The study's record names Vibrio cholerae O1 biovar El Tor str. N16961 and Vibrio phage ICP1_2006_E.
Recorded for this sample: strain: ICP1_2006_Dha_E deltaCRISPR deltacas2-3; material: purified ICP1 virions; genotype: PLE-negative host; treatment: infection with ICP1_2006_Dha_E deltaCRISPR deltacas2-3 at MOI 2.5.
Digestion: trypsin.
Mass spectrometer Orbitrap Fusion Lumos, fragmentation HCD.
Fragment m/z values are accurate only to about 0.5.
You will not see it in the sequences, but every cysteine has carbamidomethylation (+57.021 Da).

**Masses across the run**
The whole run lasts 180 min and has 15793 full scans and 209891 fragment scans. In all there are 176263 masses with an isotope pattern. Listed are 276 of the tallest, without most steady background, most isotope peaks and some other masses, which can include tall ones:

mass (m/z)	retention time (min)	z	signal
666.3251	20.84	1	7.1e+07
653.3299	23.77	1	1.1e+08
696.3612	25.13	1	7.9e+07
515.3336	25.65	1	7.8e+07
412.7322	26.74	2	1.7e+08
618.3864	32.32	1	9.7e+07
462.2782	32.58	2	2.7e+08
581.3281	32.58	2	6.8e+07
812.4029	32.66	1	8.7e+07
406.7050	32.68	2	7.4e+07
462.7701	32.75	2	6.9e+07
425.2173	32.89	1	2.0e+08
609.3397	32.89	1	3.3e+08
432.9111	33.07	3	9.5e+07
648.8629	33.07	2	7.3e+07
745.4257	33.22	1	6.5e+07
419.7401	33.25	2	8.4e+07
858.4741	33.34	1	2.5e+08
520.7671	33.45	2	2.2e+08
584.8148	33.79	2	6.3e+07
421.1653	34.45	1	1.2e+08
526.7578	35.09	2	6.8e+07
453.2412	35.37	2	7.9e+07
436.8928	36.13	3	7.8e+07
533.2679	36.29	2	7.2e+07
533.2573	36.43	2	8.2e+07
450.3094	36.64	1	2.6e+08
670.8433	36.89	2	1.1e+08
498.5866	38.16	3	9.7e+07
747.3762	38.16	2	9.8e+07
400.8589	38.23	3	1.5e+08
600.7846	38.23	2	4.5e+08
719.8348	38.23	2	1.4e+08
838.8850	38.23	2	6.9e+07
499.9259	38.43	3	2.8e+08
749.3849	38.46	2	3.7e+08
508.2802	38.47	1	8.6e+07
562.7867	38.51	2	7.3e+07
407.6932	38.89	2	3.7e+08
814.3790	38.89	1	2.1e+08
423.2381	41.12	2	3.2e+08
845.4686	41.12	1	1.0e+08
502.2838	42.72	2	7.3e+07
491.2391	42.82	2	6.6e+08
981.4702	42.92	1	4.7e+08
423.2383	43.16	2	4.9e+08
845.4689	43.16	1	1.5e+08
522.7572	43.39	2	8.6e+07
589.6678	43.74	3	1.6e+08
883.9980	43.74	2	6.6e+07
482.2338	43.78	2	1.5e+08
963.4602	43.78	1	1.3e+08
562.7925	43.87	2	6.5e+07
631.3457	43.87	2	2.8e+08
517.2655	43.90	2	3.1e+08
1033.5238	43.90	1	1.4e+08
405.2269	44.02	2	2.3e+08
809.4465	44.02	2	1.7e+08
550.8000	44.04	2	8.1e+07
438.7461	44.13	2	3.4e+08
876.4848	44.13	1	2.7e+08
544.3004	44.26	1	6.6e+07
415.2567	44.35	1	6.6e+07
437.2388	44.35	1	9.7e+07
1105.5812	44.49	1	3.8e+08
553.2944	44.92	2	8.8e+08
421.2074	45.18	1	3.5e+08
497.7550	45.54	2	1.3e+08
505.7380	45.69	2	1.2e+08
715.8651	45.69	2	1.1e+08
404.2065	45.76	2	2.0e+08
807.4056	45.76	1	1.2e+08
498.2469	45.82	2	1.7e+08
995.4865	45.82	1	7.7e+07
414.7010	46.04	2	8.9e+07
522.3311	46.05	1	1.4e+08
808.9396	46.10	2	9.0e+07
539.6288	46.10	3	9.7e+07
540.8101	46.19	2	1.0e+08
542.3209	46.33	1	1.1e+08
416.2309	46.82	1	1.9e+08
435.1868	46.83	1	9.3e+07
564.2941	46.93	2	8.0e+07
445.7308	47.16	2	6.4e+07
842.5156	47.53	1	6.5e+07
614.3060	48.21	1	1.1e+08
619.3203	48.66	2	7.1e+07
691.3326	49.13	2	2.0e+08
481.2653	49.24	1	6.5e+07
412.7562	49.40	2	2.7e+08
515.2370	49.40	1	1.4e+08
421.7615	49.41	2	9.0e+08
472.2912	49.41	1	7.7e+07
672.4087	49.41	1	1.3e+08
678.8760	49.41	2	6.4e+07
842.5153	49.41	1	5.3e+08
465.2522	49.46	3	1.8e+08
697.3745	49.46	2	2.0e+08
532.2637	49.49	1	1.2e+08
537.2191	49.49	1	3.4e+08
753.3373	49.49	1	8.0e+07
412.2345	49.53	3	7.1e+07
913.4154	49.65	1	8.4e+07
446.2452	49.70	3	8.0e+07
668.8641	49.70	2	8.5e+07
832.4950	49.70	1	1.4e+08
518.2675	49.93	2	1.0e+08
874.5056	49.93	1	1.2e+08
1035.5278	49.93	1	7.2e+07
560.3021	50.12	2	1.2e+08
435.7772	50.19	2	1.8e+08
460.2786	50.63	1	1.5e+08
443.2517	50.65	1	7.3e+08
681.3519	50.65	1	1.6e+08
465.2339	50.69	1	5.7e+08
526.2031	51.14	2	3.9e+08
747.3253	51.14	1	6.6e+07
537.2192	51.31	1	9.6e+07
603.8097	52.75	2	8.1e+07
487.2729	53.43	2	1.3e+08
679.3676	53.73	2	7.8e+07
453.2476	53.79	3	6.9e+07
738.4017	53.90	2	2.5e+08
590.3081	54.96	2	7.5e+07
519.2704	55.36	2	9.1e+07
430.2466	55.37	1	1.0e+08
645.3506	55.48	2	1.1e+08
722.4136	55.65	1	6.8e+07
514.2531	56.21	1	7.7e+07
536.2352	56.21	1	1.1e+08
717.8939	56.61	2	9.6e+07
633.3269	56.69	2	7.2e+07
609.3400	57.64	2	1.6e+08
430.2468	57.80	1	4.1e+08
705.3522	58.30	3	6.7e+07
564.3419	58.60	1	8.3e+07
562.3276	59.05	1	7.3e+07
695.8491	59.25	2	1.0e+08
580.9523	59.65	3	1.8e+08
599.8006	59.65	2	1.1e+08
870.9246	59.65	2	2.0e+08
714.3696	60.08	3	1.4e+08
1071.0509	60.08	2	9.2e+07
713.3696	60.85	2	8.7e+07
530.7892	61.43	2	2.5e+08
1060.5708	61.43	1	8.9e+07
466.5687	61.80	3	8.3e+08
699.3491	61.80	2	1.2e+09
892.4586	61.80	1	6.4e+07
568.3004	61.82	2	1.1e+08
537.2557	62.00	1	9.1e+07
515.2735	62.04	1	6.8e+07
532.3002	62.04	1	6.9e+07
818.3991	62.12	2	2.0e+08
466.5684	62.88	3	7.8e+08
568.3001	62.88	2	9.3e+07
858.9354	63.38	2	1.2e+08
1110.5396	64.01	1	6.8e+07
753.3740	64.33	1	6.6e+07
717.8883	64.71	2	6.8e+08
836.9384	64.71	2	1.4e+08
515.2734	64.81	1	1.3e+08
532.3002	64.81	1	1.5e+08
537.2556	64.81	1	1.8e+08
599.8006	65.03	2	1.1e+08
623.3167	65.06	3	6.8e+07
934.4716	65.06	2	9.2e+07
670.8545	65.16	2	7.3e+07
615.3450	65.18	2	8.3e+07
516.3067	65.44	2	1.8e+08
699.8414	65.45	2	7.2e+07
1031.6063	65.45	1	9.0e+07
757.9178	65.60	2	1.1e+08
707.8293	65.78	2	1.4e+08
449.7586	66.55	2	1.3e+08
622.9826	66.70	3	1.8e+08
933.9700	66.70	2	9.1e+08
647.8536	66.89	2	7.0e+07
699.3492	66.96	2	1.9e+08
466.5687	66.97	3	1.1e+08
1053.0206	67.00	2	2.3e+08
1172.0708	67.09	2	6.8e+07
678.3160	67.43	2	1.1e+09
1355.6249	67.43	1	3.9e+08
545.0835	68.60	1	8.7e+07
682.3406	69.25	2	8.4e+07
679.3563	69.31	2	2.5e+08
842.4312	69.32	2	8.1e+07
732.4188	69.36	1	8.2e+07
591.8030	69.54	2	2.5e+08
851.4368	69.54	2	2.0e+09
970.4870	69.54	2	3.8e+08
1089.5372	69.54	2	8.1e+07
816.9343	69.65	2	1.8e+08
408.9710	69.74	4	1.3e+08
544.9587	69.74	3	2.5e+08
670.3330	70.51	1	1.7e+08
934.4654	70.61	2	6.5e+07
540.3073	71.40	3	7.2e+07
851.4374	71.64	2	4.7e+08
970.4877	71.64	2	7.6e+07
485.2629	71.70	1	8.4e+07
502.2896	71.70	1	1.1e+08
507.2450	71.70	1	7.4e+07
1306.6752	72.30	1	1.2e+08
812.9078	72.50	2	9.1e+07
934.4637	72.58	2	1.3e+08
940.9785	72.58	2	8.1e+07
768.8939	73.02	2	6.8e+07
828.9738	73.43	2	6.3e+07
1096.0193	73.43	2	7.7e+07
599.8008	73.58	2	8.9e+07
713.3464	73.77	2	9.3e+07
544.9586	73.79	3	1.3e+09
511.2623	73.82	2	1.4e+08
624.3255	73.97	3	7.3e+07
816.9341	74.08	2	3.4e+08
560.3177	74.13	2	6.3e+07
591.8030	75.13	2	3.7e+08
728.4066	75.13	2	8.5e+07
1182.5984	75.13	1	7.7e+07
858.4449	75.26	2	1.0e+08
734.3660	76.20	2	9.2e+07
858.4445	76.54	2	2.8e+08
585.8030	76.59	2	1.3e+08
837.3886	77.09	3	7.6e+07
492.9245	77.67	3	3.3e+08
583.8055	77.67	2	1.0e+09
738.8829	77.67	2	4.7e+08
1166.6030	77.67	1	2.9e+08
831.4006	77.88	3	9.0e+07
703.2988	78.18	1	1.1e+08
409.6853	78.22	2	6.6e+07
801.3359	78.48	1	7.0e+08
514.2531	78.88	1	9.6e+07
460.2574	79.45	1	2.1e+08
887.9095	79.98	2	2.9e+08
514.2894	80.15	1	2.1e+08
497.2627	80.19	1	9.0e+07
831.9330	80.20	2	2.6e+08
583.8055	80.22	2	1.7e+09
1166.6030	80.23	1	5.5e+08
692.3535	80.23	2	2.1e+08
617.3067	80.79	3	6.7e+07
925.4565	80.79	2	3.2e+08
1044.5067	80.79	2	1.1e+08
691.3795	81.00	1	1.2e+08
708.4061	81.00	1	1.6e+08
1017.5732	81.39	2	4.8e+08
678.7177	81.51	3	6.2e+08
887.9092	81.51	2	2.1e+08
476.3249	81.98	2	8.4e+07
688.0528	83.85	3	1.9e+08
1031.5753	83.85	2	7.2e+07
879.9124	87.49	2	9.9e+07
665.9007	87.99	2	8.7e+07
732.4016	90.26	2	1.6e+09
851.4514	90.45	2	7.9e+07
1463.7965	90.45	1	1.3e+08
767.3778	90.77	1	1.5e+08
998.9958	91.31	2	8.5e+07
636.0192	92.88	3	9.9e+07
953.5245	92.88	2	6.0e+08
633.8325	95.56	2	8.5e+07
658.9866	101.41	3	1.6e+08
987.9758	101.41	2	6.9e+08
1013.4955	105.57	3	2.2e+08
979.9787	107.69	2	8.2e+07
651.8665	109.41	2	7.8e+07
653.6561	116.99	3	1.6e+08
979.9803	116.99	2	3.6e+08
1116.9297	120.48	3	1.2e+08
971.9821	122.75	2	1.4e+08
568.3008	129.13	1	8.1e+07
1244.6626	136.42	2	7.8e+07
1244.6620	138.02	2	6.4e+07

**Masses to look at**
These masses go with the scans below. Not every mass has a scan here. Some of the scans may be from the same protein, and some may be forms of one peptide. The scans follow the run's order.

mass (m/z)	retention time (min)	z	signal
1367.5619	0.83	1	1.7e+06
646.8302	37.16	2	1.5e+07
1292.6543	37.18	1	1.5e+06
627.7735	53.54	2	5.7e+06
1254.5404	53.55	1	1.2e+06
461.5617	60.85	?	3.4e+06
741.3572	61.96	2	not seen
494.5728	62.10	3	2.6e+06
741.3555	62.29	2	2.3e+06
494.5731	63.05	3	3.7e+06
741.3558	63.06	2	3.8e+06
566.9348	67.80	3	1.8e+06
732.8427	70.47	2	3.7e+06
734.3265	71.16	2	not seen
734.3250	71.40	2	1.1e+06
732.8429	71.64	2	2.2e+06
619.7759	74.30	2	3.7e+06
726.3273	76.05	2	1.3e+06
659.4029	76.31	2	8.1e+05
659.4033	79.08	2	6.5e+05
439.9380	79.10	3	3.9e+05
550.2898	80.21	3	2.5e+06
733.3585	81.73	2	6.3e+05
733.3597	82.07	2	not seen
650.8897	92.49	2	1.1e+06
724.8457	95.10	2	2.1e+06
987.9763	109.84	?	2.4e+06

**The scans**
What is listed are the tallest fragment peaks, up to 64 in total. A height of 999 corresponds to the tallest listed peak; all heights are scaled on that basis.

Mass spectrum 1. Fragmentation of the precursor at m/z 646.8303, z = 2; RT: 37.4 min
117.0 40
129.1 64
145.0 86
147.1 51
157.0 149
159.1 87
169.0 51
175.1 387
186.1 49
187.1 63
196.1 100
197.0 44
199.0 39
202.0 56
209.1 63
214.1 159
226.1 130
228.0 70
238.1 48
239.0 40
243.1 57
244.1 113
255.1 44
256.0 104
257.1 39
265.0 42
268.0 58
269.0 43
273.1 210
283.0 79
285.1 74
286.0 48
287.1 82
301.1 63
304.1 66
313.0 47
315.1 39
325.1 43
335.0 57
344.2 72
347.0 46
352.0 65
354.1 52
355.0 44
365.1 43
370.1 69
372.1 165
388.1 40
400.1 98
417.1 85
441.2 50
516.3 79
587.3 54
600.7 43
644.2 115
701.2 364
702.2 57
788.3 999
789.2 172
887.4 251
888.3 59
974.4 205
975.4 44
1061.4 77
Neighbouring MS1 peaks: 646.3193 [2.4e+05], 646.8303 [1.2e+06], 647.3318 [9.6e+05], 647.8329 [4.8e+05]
Match: GSSSSVSGGAVIER
Confidence: near certain
Competing matches: none close
Protein: Uncharacterized protein ORF107 (ORF107, F1D1C9, Vibrio phage ICP1)
Peak assignments:
117.0: a2
145.0: b2
157.0: y1-H2O
175.1: y1
214.1: b3-H2O
287.1: y2-NH3
301.1: b4-H2O
304.1: y2
388.1: b5-H2O
400.1: y3-NH3
417.1: y3
516.3: y4
587.3: y5
644.2: y6
701.2: y7
702.2: y7 isotope
788.3: y8
789.2: y8 isotope
887.4: y9
888.3: y9 isotope
974.4: y10
975.4: y10 isotope
1061.4: y11

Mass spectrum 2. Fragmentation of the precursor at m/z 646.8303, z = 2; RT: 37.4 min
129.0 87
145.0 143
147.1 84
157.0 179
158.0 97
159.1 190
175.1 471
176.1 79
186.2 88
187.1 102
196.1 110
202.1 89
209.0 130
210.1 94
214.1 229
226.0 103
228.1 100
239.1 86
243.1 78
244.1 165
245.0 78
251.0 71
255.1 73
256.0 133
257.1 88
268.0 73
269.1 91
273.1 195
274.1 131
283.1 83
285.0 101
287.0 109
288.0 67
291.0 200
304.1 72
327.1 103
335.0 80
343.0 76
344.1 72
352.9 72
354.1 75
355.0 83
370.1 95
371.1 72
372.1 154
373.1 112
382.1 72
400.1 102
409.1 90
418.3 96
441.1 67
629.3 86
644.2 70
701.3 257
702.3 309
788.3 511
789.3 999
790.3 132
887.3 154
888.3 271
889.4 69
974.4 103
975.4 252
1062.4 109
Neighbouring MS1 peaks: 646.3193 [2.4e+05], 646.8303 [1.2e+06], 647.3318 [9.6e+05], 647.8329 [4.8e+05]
Same precursor as scan 1 and at about the same time. Shared peaks include that scan's b2, y1, y2, y6, y7, y8, y9 and y10.
Match: GSSSSVSGGAVIER
Confidence: near certain
Competing matches: none close
Protein: Uncharacterized protein ORF107 (ORF107, F1D1C9, Vibrio phage ICP1)
Peak assignments:
145.0: b2
157.0: y1-H2O
175.1: y1
214.1: b3-H2O
291.0: a4
304.1: y2
644.2: y6
701.3: y7
788.3: y8
887.3: y9
974.4: y10

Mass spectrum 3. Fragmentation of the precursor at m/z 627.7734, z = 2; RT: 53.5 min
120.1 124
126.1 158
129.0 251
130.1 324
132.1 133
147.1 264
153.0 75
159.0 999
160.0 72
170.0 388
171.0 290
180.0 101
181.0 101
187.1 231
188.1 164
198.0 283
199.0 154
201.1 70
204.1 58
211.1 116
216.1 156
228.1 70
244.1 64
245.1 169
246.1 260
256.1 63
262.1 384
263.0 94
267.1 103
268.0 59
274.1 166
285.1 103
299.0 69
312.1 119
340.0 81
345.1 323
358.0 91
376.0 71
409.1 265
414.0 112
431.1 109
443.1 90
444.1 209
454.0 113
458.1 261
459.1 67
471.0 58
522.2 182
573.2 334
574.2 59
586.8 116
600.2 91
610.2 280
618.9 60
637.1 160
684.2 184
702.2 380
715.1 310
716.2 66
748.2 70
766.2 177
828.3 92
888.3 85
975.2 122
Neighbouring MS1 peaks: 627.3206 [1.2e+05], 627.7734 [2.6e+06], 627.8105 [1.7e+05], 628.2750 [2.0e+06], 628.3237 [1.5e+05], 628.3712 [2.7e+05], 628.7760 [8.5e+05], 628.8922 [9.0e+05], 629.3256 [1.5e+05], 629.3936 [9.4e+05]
Match: QSSWEDLM[+15.9949]DK
Confidence: near certain
Competing matches: none close
Protein: Uncharacterized protein ORF107 (ORF107, F1D1C9, Vibrio phage ICP1)
Peak assignments:
129.0: y1-H2O
147.1: y1
159.0: W immonium
198.0: b2-H2O
216.1: b2
244.1: y2-H2O
245.1: y2-NH3
262.1: y2
285.1: b3-H2O
409.1: y3
471.0: b4-H2O
522.2: y4
600.2: b5-H2O
618.9: p-H2O++
637.1: y5
715.1: b6-H2O
748.2: y6-H2O
766.2: y6
828.3: b7-H2O
975.2: b8-H2O

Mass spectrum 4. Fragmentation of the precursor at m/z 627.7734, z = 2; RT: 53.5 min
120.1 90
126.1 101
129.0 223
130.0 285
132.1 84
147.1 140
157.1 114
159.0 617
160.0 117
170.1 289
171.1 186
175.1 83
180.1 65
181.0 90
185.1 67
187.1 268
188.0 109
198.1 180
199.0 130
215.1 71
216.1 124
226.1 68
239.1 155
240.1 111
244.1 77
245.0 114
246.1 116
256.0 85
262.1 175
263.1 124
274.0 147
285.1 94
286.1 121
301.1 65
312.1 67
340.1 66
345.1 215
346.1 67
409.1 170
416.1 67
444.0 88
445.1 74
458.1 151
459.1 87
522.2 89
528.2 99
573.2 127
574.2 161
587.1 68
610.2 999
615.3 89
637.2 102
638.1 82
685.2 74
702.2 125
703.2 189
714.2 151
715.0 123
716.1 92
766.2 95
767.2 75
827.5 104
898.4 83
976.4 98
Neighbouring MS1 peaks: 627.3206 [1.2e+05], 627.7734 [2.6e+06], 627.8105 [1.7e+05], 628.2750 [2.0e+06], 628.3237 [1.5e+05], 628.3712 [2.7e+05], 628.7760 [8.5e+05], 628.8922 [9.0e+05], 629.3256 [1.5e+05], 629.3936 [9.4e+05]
The same precursor as scan 3 and at about the same time. Recurring here: scan 3's b2, y1, y2, y3, y4, y5 and y6.
Match: QSSWEDLM[+15.9949]DK
Confidence: near certain
Competing matches: none close
Protein: Uncharacterized protein ORF107 (ORF107, F1D1C9, Vibrio phage ICP1)
Peak assignments:
129.0: y1-H2O
130.0: y1-NH3
147.1: y1
159.0: W immonium
198.1: b2-H2O
216.1: b2
244.1: y2-H2O
262.1: y2
285.1: b3-H2O
286.1: b3-NH3
409.1: y3
522.2: y4
637.2: y5
766.2: y6
976.4: b8-NH3

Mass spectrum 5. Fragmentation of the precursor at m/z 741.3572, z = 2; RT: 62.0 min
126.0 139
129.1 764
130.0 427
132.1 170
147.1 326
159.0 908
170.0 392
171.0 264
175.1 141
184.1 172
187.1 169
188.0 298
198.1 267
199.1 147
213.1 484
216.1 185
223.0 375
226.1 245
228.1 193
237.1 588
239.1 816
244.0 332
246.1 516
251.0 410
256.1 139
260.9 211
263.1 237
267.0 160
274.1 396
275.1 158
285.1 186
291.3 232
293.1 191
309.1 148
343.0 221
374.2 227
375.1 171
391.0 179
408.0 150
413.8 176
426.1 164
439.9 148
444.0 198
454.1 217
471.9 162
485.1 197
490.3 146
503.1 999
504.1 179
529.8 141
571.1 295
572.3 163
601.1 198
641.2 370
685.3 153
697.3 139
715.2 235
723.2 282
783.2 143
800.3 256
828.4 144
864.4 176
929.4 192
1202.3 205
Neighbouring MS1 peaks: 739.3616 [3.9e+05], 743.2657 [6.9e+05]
Against scan 3, this peptide measures about 227.17 Da heavier. Recurring here: that scan's b2 and y1. Moved by the same mass: scan 3's y5 to 864.4 (y7 here).
Match: QSSWEDLM[+15.9949]DKVK
Confidence: near certain
Competing matches: none close
Protein: Uncharacterized protein ORF107 (ORF107, F1D1C9, Vibrio phage ICP1)
Peak assignments:
129.1: y1-H2O
147.1: y1
159.0: W immonium
188.0: a2
198.1: b2-H2O
216.1: b2
228.1: y2-H2O
246.1: y2
285.1: b3-H2O
374.2: y3
601.1: b5-NH3
715.2: b6-H2O
828.4: b7-H2O
864.4: y7

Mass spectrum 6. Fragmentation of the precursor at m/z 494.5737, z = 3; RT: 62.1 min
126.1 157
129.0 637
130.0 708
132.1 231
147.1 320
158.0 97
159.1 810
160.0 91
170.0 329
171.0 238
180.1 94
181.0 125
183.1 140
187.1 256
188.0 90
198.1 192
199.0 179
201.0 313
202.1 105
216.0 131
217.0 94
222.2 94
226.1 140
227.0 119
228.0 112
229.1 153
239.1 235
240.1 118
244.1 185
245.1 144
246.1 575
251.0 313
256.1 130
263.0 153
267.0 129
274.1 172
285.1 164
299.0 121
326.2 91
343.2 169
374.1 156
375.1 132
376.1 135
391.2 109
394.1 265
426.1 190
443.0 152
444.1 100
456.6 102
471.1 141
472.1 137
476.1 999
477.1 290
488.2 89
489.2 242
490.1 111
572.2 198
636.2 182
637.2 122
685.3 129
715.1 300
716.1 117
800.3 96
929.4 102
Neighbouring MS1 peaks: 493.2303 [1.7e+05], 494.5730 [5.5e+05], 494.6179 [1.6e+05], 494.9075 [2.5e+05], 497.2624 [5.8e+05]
The same neutral mass as scan 5, at another charge and at about the same time. Shared peaks include that scan's b2, y1, y2 and y3.
Match: QSSWEDLM[+15.9949]DKVK
Confidence: near certain
Competing matches: none close
Protein: Uncharacterized protein ORF107 (ORF107, F1D1C9, Vibrio phage ICP1)
Peak assignments:
129.0: y1-H2O
130.0: y1-NH3
147.1: y1
159.1: W immonium
198.1: b2-H2O
216.0: b2
229.1: y2-NH3
246.1: y2
374.1: y3
489.2: y4
636.2: y5

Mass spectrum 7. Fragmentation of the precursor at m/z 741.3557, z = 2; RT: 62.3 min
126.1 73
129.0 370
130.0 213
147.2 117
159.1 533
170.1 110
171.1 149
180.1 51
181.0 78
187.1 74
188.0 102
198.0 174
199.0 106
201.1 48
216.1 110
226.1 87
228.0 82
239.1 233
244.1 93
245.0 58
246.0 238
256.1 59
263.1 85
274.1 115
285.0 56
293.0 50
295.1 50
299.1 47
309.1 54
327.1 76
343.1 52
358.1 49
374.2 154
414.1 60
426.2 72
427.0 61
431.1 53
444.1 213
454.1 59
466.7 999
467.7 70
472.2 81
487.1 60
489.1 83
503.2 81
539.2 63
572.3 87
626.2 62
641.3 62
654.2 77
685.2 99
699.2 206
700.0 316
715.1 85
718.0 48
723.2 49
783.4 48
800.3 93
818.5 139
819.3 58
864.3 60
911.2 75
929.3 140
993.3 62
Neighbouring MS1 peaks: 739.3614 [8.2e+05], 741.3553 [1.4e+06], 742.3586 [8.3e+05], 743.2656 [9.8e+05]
Same neutral mass as scan 6, in a different charge state and at about the same time. Recurring here: that scan's b2, y1, y2 and y3.
Match: QSSWEDLM[+15.9949]DKVK
Confidence: near certain
Competing matches: none close
Protein: Uncharacterized protein ORF107 (ORF107, F1D1C9, Vibrio phage ICP1)
Peak assignments:
129.0: y1-H2O
147.2: y1
159.1: W immonium
188.0: a2
198.0: b2-H2O
216.1: b2
228.0: y2-H2O
246.0: y2
285.0: b3-H2O
374.2: y3
472.2: b4-NH3
489.1: b4 or y4
715.1: b6-H2O
864.3: y7

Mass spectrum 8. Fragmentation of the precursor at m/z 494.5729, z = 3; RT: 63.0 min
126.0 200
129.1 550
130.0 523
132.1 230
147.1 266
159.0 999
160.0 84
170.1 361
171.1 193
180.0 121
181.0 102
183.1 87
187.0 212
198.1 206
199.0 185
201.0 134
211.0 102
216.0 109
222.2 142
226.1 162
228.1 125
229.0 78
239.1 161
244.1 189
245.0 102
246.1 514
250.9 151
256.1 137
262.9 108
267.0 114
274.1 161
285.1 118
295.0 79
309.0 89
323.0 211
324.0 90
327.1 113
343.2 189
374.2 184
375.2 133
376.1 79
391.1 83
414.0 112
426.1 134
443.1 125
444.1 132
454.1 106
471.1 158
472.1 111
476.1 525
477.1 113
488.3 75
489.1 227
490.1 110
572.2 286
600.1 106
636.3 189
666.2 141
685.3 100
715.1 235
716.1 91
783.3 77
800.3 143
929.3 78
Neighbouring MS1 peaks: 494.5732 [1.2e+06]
The same neutral mass as scan 7, at another charge. The peaks in common include that scan's b2, y1, y2 and y3.
Match: QSSWEDLM[+15.9949]DKVK
Confidence: near certain
Competing matches: none close
Protein: Uncharacterized protein ORF107 (ORF107, F1D1C9, Vibrio phage ICP1)
Peak assignments:
129.1: y1-H2O
147.1: y1
159.0: W immonium
216.0: b2
228.1: y2-H2O
246.1: y2
285.1: b3-H2O
374.2: y3
489.1: b4 or y4
636.3: y5

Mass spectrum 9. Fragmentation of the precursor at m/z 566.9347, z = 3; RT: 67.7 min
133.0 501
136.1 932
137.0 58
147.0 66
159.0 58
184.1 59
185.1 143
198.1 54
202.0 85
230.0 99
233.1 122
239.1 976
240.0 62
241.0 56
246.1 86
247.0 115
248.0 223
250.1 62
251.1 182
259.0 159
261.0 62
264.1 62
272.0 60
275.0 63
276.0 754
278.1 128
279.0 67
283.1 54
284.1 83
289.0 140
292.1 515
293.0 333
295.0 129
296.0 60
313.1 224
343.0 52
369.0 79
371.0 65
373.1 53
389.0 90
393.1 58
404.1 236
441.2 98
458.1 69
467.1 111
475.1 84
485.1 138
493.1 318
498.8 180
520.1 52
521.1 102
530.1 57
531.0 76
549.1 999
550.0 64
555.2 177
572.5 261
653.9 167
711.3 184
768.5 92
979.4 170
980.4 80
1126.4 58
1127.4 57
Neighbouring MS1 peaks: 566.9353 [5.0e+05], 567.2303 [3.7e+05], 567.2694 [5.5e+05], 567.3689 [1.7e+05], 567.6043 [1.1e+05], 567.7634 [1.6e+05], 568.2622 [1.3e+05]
Match: YNN[+0.9840]YFGGGNRPWRP
Confidence: likely
Competing matches: YN[+0.9840]NYFGGGNRPWRP (long shot)
The peaks do not settle the modification site.
Protein: Uncharacterized protein ORF107 (ORF107, F1D1C9, Vibrio phage ICP1)
Peak assignments (best match):
136.1: Y immonium
159.0: W immonium
250.1: a2
261.0: b2-NH3
272.0: y2
278.1: b2
295.0: y7+++
393.1: b3
441.2: y3-NH3
458.1: y3
498.8: y9++
555.2: y4
572.5: y10++
653.9: y11++
711.3: y5 or y12++
768.5: y13++

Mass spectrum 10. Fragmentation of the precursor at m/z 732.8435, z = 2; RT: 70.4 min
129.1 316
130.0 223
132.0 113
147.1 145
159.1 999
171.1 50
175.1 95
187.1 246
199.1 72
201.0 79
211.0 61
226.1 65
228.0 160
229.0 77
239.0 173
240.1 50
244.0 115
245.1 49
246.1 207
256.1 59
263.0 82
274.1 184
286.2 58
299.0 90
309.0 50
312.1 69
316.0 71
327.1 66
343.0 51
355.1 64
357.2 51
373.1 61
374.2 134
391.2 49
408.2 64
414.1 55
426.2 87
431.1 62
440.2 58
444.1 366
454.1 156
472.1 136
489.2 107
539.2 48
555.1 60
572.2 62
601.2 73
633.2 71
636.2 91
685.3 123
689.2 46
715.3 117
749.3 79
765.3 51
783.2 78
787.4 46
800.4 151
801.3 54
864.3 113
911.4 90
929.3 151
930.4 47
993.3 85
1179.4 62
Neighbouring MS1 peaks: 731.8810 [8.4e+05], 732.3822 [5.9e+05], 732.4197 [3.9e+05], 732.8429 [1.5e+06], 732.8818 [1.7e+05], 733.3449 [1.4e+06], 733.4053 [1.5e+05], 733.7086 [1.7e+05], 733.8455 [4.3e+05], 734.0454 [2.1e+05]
Against scan 7, the neutral mass is about 17.02 Da lighter. Recurring here: scan 7's y1, y2, y3 and y7. Shifted by that mass: that scan's b2 to 199.1.
Match: [-17.0265]-QSSWEDLM[+15.9949]DKVK
Confidence: near certain
Competing matches: none close
Protein: Uncharacterized protein ORF107 (ORF107, F1D1C9, Vibrio phage ICP1)
Peak assignments:
129.1: y1-H2O
147.1: y1
159.1: W immonium
171.1: a2
199.1: b2
228.0: y2-H2O
246.1: y2
357.2: y3-NH3
374.2: y3
444.1: a4
454.1: b4-H2O
472.1: b4
489.2: y4
601.2: b5
636.2: y5
749.3: y6
864.3: y7
993.3: y8
1179.4: y9

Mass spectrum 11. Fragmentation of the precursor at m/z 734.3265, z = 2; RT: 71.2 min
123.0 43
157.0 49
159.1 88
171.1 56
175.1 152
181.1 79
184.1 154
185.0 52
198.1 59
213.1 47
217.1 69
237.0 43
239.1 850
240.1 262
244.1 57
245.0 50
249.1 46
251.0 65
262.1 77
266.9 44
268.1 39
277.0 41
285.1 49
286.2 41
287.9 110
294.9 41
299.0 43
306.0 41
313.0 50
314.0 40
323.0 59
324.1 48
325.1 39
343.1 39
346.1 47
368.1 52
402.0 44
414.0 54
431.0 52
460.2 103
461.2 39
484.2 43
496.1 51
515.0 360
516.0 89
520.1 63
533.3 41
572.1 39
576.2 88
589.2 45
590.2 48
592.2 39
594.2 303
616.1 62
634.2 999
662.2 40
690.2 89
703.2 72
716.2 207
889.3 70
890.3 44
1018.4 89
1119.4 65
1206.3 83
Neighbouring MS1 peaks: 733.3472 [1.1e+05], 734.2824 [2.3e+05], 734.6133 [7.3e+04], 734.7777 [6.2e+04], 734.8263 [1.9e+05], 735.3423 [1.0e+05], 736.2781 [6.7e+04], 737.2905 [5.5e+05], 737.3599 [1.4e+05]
Match: M[+15.9949]NSTEWNEWVR
Confidence: very likely
Competing matches: none close
Protein: Uncharacterized protein ORF107 (ORF107, F1D1C9, Vibrio phage ICP1)
Peak assignments:
157.0: y1-H2O
159.1: W immonium
175.1: y1
244.1: b2-H2O
262.1: b2
460.2: y3
461.2: y3 isotope
589.2: y4
703.2: y5
889.3: y6
890.3: y6 isotope
1018.4: y7
1119.4: y8
1206.3: y9

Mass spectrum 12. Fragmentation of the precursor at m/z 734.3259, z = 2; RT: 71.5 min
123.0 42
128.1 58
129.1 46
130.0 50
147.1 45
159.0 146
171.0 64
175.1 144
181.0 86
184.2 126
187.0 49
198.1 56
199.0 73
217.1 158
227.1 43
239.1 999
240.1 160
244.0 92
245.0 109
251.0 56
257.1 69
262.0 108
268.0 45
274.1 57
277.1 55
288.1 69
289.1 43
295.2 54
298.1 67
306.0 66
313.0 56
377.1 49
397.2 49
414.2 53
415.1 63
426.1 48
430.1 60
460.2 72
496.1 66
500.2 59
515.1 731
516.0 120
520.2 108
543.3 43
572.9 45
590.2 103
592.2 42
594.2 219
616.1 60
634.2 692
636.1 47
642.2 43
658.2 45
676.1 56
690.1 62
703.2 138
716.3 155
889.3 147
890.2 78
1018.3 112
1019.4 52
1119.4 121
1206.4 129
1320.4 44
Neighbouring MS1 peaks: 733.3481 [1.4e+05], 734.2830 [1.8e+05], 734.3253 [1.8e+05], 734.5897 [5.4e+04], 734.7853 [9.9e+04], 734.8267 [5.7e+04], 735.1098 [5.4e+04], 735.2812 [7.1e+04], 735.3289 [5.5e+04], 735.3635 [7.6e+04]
The same precursor as scan 11 and at about the same time. The peaks in common include scan 11's b2, y1, y3, y5, y6, y7, y8 and y9.
Match: M[+15.9949]NSTEWNEWVR
Confidence: near certain
Competing matches: none close
Protein: Uncharacterized protein ORF107 (ORF107, F1D1C9, Vibrio phage ICP1)
Peak assignments:
159.0: W immonium
175.1: y1
244.0: b2-H2O
245.0: b2-NH3
257.1: y2-NH3
262.0: b2
274.1: y2
460.2: y3
703.2: y5
889.3: y6
890.2: y6 isotope
1018.3: y7
1019.4: y7 isotope
1119.4: y8
1206.4: y9
1320.4: y10

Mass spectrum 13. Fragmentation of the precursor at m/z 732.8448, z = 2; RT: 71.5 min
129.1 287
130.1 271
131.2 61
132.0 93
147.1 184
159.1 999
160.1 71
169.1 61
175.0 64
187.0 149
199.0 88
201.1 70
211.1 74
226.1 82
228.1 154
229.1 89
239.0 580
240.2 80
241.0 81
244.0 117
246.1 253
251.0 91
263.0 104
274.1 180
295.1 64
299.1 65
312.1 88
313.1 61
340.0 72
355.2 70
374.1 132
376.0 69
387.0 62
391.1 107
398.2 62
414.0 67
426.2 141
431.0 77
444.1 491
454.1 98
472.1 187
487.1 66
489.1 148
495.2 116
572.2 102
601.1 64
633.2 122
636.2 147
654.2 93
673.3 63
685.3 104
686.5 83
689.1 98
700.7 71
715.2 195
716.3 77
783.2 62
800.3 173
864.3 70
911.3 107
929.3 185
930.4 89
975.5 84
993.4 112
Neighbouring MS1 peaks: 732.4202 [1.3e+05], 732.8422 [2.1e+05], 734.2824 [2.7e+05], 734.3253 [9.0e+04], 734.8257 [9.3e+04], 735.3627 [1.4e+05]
The same precursor as scan 10. Shared peaks include that scan's b5, y1, y2, y3, y4, y5, y7 and y8.
Match: [-17.0265]-QSSWEDLM[+15.9949]DKVK
Confidence: near certain
Competing matches: none close
Protein: Uncharacterized protein ORF107 (ORF107, F1D1C9, Vibrio phage ICP1)
Peak assignments:
129.1: y1-H2O
147.1: y1
159.1: W immonium
199.0: b2
228.1: y2-H2O
246.1: y2
374.1: y3
444.1: a4
454.1: b4-H2O
472.1: b4
489.1: y4
601.1: b5
636.2: y5
864.3: y7
993.4: y8

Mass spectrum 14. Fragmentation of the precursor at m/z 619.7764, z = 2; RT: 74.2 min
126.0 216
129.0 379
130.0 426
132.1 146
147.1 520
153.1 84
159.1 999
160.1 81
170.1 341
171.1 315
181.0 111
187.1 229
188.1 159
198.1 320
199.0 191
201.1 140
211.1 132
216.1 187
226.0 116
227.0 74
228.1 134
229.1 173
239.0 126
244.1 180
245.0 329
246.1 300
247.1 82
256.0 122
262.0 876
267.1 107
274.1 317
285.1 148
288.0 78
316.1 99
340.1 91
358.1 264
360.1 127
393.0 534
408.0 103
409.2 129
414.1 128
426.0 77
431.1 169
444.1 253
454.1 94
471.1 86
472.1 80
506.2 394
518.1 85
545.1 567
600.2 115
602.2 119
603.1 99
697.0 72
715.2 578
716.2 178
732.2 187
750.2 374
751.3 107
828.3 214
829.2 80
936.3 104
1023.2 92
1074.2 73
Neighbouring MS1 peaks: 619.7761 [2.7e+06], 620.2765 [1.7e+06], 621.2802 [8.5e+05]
Relative to scan 3, the neutral mass is about 15.99 Da lighter. Shared peaks include that scan's b2, y1 and y2. Shifted by that mass: that scan's y3 to 393.0, y4 to 506.2, y6 to 750.2.
Match: QSSWEDLMDK
Confidence: near certain
Competing matches: none close
Protein: Uncharacterized protein ORF107 (ORF107, F1D1C9, Vibrio phage ICP1)
Peak assignments:
129.0: y1-H2O
130.0: y1-NH3
147.1: y1
159.1: W immonium
216.1: b2
244.1: y2-H2O
245.0: y2-NH3
262.0: y2
285.1: b3-H2O
393.0: y3
471.1: b4-H2O
506.2: y4
600.2: b5-H2O
715.2: b6-H2O
750.2: y6
751.3: y6 isotope
828.3: b7-H2O
936.3: y7
1023.2: y8
1074.2: b9-H2O

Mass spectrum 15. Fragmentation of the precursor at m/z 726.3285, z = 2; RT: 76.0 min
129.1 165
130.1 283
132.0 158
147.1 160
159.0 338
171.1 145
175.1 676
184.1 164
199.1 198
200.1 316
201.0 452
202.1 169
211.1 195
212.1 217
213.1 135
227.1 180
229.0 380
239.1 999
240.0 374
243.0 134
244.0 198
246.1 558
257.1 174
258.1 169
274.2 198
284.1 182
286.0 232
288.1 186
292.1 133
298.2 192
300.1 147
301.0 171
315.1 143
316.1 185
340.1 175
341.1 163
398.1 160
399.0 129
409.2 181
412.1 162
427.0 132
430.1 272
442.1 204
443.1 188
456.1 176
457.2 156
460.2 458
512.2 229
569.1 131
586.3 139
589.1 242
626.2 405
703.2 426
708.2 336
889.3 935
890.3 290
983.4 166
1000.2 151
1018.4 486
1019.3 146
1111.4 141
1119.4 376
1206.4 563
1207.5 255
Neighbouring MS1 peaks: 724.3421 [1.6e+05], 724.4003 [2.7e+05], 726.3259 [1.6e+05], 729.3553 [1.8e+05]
Against scan 12, this peptide measures about 15.99 Da lighter. The peaks in common include that scan's y1, y2, y3, y5, y6, y7, y8 and y9. Shifted by that mass: that scan's b2 to 246.1.
Match: MNSTEWNEWVR
Confidence: near certain
Competing matches: none close
Protein: Uncharacterized protein ORF107 (ORF107, F1D1C9, Vibrio phage ICP1)
Peak assignments:
159.0: W immonium
175.1: y1
229.0: b2-NH3
246.1: b2
274.2: y2
315.1: b3-H2O
316.1: b3-NH3
460.2: y3
589.1: y4
703.2: y5
889.3: y6
890.3: y6 isotope
1018.4: y7
1019.3: y7 isotope
1119.4: y8
1206.4: y9
1207.5: y9 isotope

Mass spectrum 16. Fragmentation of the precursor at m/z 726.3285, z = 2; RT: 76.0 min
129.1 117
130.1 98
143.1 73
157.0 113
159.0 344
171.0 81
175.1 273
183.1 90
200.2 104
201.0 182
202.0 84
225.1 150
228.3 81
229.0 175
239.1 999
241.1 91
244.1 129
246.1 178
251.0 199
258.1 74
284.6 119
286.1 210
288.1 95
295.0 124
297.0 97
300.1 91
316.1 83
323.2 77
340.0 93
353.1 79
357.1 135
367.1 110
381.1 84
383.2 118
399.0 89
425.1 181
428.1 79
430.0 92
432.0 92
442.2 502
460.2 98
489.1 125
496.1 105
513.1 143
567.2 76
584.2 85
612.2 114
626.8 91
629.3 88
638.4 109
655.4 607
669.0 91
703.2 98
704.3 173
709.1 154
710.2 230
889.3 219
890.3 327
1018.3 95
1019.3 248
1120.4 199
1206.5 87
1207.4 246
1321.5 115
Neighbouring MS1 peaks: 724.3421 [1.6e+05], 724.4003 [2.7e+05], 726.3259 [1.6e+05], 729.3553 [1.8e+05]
Same precursor as scan 15 and at about the same time. The peaks in common include scan 15's b2, y1, y3, y5, y6, y7 and y9.
Match: MNSTEWNEWVR
Confidence: very likely
Competing matches: none close
Protein: Uncharacterized protein ORF107 (ORF107, F1D1C9, Vibrio phage ICP1)
Peak assignments:
159.0: W immonium
175.1: y1
229.0: b2-NH3
246.1: b2
316.1: b3-NH3
442.2: y3-H2O
460.2: y3
703.2: y5
889.3: y6
1018.3: y7
1206.5: y9

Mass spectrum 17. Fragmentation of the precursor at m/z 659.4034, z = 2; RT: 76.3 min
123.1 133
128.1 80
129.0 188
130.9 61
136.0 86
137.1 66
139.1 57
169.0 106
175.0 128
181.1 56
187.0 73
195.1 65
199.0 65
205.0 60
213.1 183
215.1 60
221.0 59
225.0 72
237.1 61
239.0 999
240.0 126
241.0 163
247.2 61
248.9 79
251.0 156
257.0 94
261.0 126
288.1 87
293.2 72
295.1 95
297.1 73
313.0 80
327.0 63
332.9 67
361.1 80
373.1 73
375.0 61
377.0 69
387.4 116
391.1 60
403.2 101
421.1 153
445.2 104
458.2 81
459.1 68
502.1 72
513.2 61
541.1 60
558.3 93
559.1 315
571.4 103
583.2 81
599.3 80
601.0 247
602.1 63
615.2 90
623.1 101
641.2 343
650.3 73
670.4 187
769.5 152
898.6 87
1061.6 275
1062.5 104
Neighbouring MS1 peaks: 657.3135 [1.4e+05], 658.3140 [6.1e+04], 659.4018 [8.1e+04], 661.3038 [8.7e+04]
Match: QKYEVVLAVLR
Confidence: near certain
Competing matches: none close
Protein: Uncharacterized protein ORF107 (ORF107, F1D1C9, Vibrio phage ICP1)
Peak assignments:
136.0: Y immonium
175.0: y1
239.0: b2-H2O
257.0: b2
288.1: y2
403.2: b3-NH3
458.2: y4
571.4: y5
670.4: y6
769.5: y7
898.6: y8
1061.6: y9
1062.5: y9 isotope

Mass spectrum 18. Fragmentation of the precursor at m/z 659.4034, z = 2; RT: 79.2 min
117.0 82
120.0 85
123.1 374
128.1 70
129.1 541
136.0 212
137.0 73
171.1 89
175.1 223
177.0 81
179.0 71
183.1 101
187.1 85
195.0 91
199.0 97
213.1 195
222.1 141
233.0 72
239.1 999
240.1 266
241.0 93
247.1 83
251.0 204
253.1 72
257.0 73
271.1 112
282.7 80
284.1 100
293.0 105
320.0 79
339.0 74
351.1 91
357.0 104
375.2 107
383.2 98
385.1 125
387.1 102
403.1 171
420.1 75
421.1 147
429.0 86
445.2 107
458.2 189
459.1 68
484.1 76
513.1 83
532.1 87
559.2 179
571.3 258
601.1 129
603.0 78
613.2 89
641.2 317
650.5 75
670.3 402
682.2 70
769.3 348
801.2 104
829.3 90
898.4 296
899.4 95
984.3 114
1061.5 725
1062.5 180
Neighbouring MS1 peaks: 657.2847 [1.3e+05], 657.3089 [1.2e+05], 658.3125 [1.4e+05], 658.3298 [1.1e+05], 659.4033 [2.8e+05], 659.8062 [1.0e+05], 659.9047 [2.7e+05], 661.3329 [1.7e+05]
The same precursor as scan 17, but 3 min later. The peaks in common include scan 17's b2, y1, y4, y5, y6, y7, y8 and y9.
Match: QKYEVVLAVLR
Confidence: near certain
Competing matches: none close
Protein: Uncharacterized protein ORF107 (ORF107, F1D1C9, Vibrio phage ICP1)
Peak assignments:
136.0: Y immonium
175.1: y1
239.1: b2-H2O
257.0: b2
271.1: y2-NH3
385.1: y7++
387.1: y3
403.1: b3-NH3
420.1: b3
458.2: y4
459.1: y4 isotope
532.1: b4-NH3
571.3: y5
650.5: p-H2O++
670.3: y6
769.3: y7
898.4: y8
899.4: y8 isotope
1061.5: y9
1062.5: y9 isotope

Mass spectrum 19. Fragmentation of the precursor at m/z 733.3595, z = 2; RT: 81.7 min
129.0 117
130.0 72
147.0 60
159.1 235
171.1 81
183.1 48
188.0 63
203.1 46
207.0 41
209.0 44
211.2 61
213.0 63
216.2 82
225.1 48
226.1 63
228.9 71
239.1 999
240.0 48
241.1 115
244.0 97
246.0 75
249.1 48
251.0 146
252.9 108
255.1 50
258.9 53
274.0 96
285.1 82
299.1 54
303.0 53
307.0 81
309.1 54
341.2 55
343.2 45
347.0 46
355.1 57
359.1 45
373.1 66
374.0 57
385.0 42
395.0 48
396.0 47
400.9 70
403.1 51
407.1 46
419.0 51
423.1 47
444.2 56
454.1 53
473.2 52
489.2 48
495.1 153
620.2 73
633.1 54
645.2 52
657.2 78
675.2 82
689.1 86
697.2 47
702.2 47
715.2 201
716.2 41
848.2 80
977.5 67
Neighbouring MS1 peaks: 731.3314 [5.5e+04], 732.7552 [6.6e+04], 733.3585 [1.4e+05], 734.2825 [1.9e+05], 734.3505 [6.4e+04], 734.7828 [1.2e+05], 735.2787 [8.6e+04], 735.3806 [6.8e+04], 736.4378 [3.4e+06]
Relative to scan 7, this peptide measures about 15.99 Da lighter. The peaks in common include scan 7's b2, y1 and y2. Moved by the same mass: that scan's y7 to 848.2.
Match: QSSWEDLMDKVK
Confidence: near certain
Competing matches: none close
Protein: Uncharacterized protein ORF107 (ORF107, F1D1C9, Vibrio phage ICP1)
Peak assignments:
129.0: y1-H2O
147.0: y1
159.1: W immonium
188.0: a2
216.2: b2
246.0: y2
285.1: b3-H2O
303.0: b3
620.2: y5
715.2: b6-H2O
848.2: y7

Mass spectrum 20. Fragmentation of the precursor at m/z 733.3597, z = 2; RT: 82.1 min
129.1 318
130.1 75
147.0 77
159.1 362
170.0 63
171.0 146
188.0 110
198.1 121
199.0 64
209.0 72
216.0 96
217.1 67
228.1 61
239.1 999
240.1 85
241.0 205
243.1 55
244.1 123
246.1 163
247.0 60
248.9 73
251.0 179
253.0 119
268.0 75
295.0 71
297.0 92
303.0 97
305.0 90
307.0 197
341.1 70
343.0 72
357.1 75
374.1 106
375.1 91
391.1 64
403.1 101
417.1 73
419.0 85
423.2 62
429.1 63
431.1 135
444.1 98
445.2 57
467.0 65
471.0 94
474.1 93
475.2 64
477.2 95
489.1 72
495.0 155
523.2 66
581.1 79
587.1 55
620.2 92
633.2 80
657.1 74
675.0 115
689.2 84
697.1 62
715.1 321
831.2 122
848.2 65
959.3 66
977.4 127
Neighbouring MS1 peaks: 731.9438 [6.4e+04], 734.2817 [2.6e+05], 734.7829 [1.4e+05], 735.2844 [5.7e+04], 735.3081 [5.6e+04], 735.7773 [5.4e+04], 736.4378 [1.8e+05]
Same precursor as scan 19 and at about the same time. The peaks in common include scan 19's b2, b3, y1, y2 and y5.
Match: QSSWEDLMDKVK
Confidence: near certain
Competing matches: none close
Protein: Uncharacterized protein ORF107 (ORF107, F1D1C9, Vibrio phage ICP1)
Peak assignments:
129.1: y1-H2O
147.0: y1
159.1: W immonium
188.0: a2
198.1: b2-H2O
216.0: b2
228.1: y2-H2O
246.1: y2
303.0: b3
357.1: y3-NH3
374.1: y3
471.0: b4-H2O
620.2: y5
715.1: b6-H2O
977.4: y8

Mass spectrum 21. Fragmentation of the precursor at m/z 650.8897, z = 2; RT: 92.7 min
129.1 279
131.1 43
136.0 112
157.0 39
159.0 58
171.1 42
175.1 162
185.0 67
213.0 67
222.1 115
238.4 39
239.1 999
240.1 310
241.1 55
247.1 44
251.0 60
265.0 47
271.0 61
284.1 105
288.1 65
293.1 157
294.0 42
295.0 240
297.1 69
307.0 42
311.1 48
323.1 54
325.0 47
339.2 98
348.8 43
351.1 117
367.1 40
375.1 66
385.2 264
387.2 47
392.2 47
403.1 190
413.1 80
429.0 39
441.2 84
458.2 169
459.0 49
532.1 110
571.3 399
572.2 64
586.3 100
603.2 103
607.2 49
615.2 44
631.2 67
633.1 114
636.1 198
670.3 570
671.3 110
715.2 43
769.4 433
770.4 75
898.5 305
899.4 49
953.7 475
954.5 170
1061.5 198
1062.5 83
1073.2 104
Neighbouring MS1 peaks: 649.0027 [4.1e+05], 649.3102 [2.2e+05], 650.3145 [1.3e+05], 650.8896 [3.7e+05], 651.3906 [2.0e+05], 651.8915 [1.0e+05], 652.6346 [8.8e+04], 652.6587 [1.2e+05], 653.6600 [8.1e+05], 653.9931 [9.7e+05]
Against scan 17, this peptide measures about 17.03 Da lighter. Recurring here: scan 17's y1, y2, y4, y5, y6, y7, y8 and y9.
Match: [-17.0265]-QKYEVVLAVLR
Confidence: near certain
Competing matches: none close
Protein: Uncharacterized protein ORF107 (ORF107, F1D1C9, Vibrio phage ICP1)
Peak assignments:
136.0: Y immonium
157.0: y1-H2O
175.1: y1
222.1: b2-H2O
271.0: y2-NH3
288.1: y2
375.1: a3
385.2: b3-H2O or y7++
387.2: y3
403.1: b3
441.2: y4-NH3
458.2: y4
459.0: y4 isotope
532.1: b4
571.3: y5
572.2: y5 isotope
586.3: y10-H2O++
603.2: a5
631.2: b5
670.3: y6
671.3: y6 isotope
769.4: y7
770.4: y7 isotope
898.5: y8
899.4: y8 isotope
1061.5: y9
1062.5: y9 isotope

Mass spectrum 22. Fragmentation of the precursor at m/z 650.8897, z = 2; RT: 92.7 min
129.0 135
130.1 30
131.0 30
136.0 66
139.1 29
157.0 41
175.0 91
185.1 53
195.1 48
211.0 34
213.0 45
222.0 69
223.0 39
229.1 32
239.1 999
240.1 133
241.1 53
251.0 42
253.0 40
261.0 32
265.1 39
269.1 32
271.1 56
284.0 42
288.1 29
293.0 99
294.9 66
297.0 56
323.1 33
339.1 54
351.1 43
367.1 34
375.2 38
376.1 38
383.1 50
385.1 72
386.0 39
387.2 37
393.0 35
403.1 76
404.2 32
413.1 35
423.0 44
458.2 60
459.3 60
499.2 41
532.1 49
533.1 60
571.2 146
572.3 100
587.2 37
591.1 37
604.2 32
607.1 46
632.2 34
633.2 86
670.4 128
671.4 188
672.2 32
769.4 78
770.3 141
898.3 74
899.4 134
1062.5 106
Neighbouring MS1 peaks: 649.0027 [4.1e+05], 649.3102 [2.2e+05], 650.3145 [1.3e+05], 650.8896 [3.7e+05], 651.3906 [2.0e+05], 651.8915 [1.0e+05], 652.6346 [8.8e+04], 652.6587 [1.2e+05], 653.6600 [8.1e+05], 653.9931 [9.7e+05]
The same precursor as scan 21 and at about the same time. The peaks in common include that scan's b4, y1, y2, y3, y4, y5, y6 and y7.
Match: [-17.0265]-QKYEVVLAVLR
Confidence: near certain
Competing matches: none close
Protein: Uncharacterized protein ORF107 (ORF107, F1D1C9, Vibrio phage ICP1)
Peak assignments:
136.0: Y immonium
157.0: y1-H2O
175.0: y1
222.0: b2-H2O
240.1: b2
271.1: y2-NH3
288.1: y2
385.1: b3-H2O
387.2: y3
403.1: b3
458.2: y4
532.1: b4
571.2: y5
670.4: y6
769.4: y7

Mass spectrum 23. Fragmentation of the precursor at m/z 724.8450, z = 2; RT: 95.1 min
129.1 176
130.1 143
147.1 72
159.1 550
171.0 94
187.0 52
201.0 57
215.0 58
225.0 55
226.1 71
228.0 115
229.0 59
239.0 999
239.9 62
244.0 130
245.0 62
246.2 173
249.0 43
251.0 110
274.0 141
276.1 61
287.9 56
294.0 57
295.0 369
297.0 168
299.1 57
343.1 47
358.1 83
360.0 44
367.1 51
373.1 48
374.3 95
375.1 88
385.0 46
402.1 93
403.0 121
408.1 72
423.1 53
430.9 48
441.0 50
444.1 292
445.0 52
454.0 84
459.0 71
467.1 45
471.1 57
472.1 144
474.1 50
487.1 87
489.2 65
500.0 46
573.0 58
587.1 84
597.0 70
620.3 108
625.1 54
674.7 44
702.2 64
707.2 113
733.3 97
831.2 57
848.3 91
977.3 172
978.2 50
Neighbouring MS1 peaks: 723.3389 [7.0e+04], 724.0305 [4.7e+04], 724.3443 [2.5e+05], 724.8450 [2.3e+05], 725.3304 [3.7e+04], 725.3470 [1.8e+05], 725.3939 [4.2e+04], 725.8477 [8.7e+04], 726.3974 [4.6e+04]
Against scan 10, this peptide measures about 16.00 Da lighter. Shared peaks include that scan's b4, y1, y2 and y3. Moved by the same mass: that scan's y5 to 620.3, y6 to 733.3, y7 to 848.3, y8 to 977.3.
Match: [-17.0265]-QSSWEDLMDKVK
Confidence: near certain
Competing matches: none close
Protein: Uncharacterized protein ORF107 (ORF107, F1D1C9, Vibrio phage ICP1)
Peak assignments:
129.1: y1-H2O
147.1: y1
159.1: W immonium
171.0: a2
228.0: y2-H2O
246.2: y2
367.1: y6++
374.3: y3
444.1: a4
454.0: b4-H2O
472.1: b4
620.3: y5
733.3: y6
848.3: y7
977.3: y8
978.2: y8 isotope

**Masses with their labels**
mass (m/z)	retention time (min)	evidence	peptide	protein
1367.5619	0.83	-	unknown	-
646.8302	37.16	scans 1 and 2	GSSSSVSGGAVIER	ORF107
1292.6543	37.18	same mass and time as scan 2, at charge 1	GSSSSVSGGAVIER	ORF107
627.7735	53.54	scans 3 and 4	QSSWEDLM[+15.9949]DK	ORF107
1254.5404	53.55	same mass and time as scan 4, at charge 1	QSSWEDLM[+15.9949]DK	ORF107
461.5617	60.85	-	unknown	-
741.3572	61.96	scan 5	QSSWEDLM[+15.9949]DKVK	ORF107
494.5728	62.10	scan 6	QSSWEDLM[+15.9949]DKVK	ORF107
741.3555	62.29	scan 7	QSSWEDLM[+15.9949]DKVK	ORF107
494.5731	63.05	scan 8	QSSWEDLM[+15.9949]DKVK	ORF107
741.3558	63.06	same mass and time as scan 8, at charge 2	QSSWEDLM[+15.9949]DKVK	ORF107
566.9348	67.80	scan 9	YNN[+0.9840]YFGGGNRPWRP (site uncertain)	ORF107
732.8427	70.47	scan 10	[-17.0265]-QSSWEDLM[+15.9949]DKVK	ORF107
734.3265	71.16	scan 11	M[+15.9949]NSTEWNEWVR	ORF107
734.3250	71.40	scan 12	M[+15.9949]NSTEWNEWVR	ORF107
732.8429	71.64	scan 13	[-17.0265]-QSSWEDLM[+15.9949]DKVK	ORF107
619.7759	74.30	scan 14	QSSWEDLMDK	ORF107
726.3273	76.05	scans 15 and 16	MNSTEWNEWVR	ORF107
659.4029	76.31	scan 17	QKYEVVLAVLR	ORF107
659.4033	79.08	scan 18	QKYEVVLAVLR	ORF107
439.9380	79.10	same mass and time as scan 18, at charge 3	QKYEVVLAVLR	ORF107
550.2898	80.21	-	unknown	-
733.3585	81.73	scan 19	QSSWEDLMDKVK	ORF107
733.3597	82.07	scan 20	QSSWEDLMDKVK	ORF107
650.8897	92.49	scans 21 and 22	[-17.0265]-QKYEVVLAVLR	ORF107
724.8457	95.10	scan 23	[-17.0265]-QSSWEDLMDKVK	ORF107
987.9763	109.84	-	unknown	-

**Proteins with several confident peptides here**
- Scans 1, 2, 3, 4, 5, 6, 7, 8, 9, 10, 11, 12, 13, 14, 15, 16, 17, 18, 19, 20, 21, 22 and 23: 6 peptides of Uncharacterized protein ORF107 (ORF107, F1D1C9, Vibrio phage ICP1). These scans cover residues 1-11, 48-58, 67-80, 102-113 and 162-175 of its 175 residues.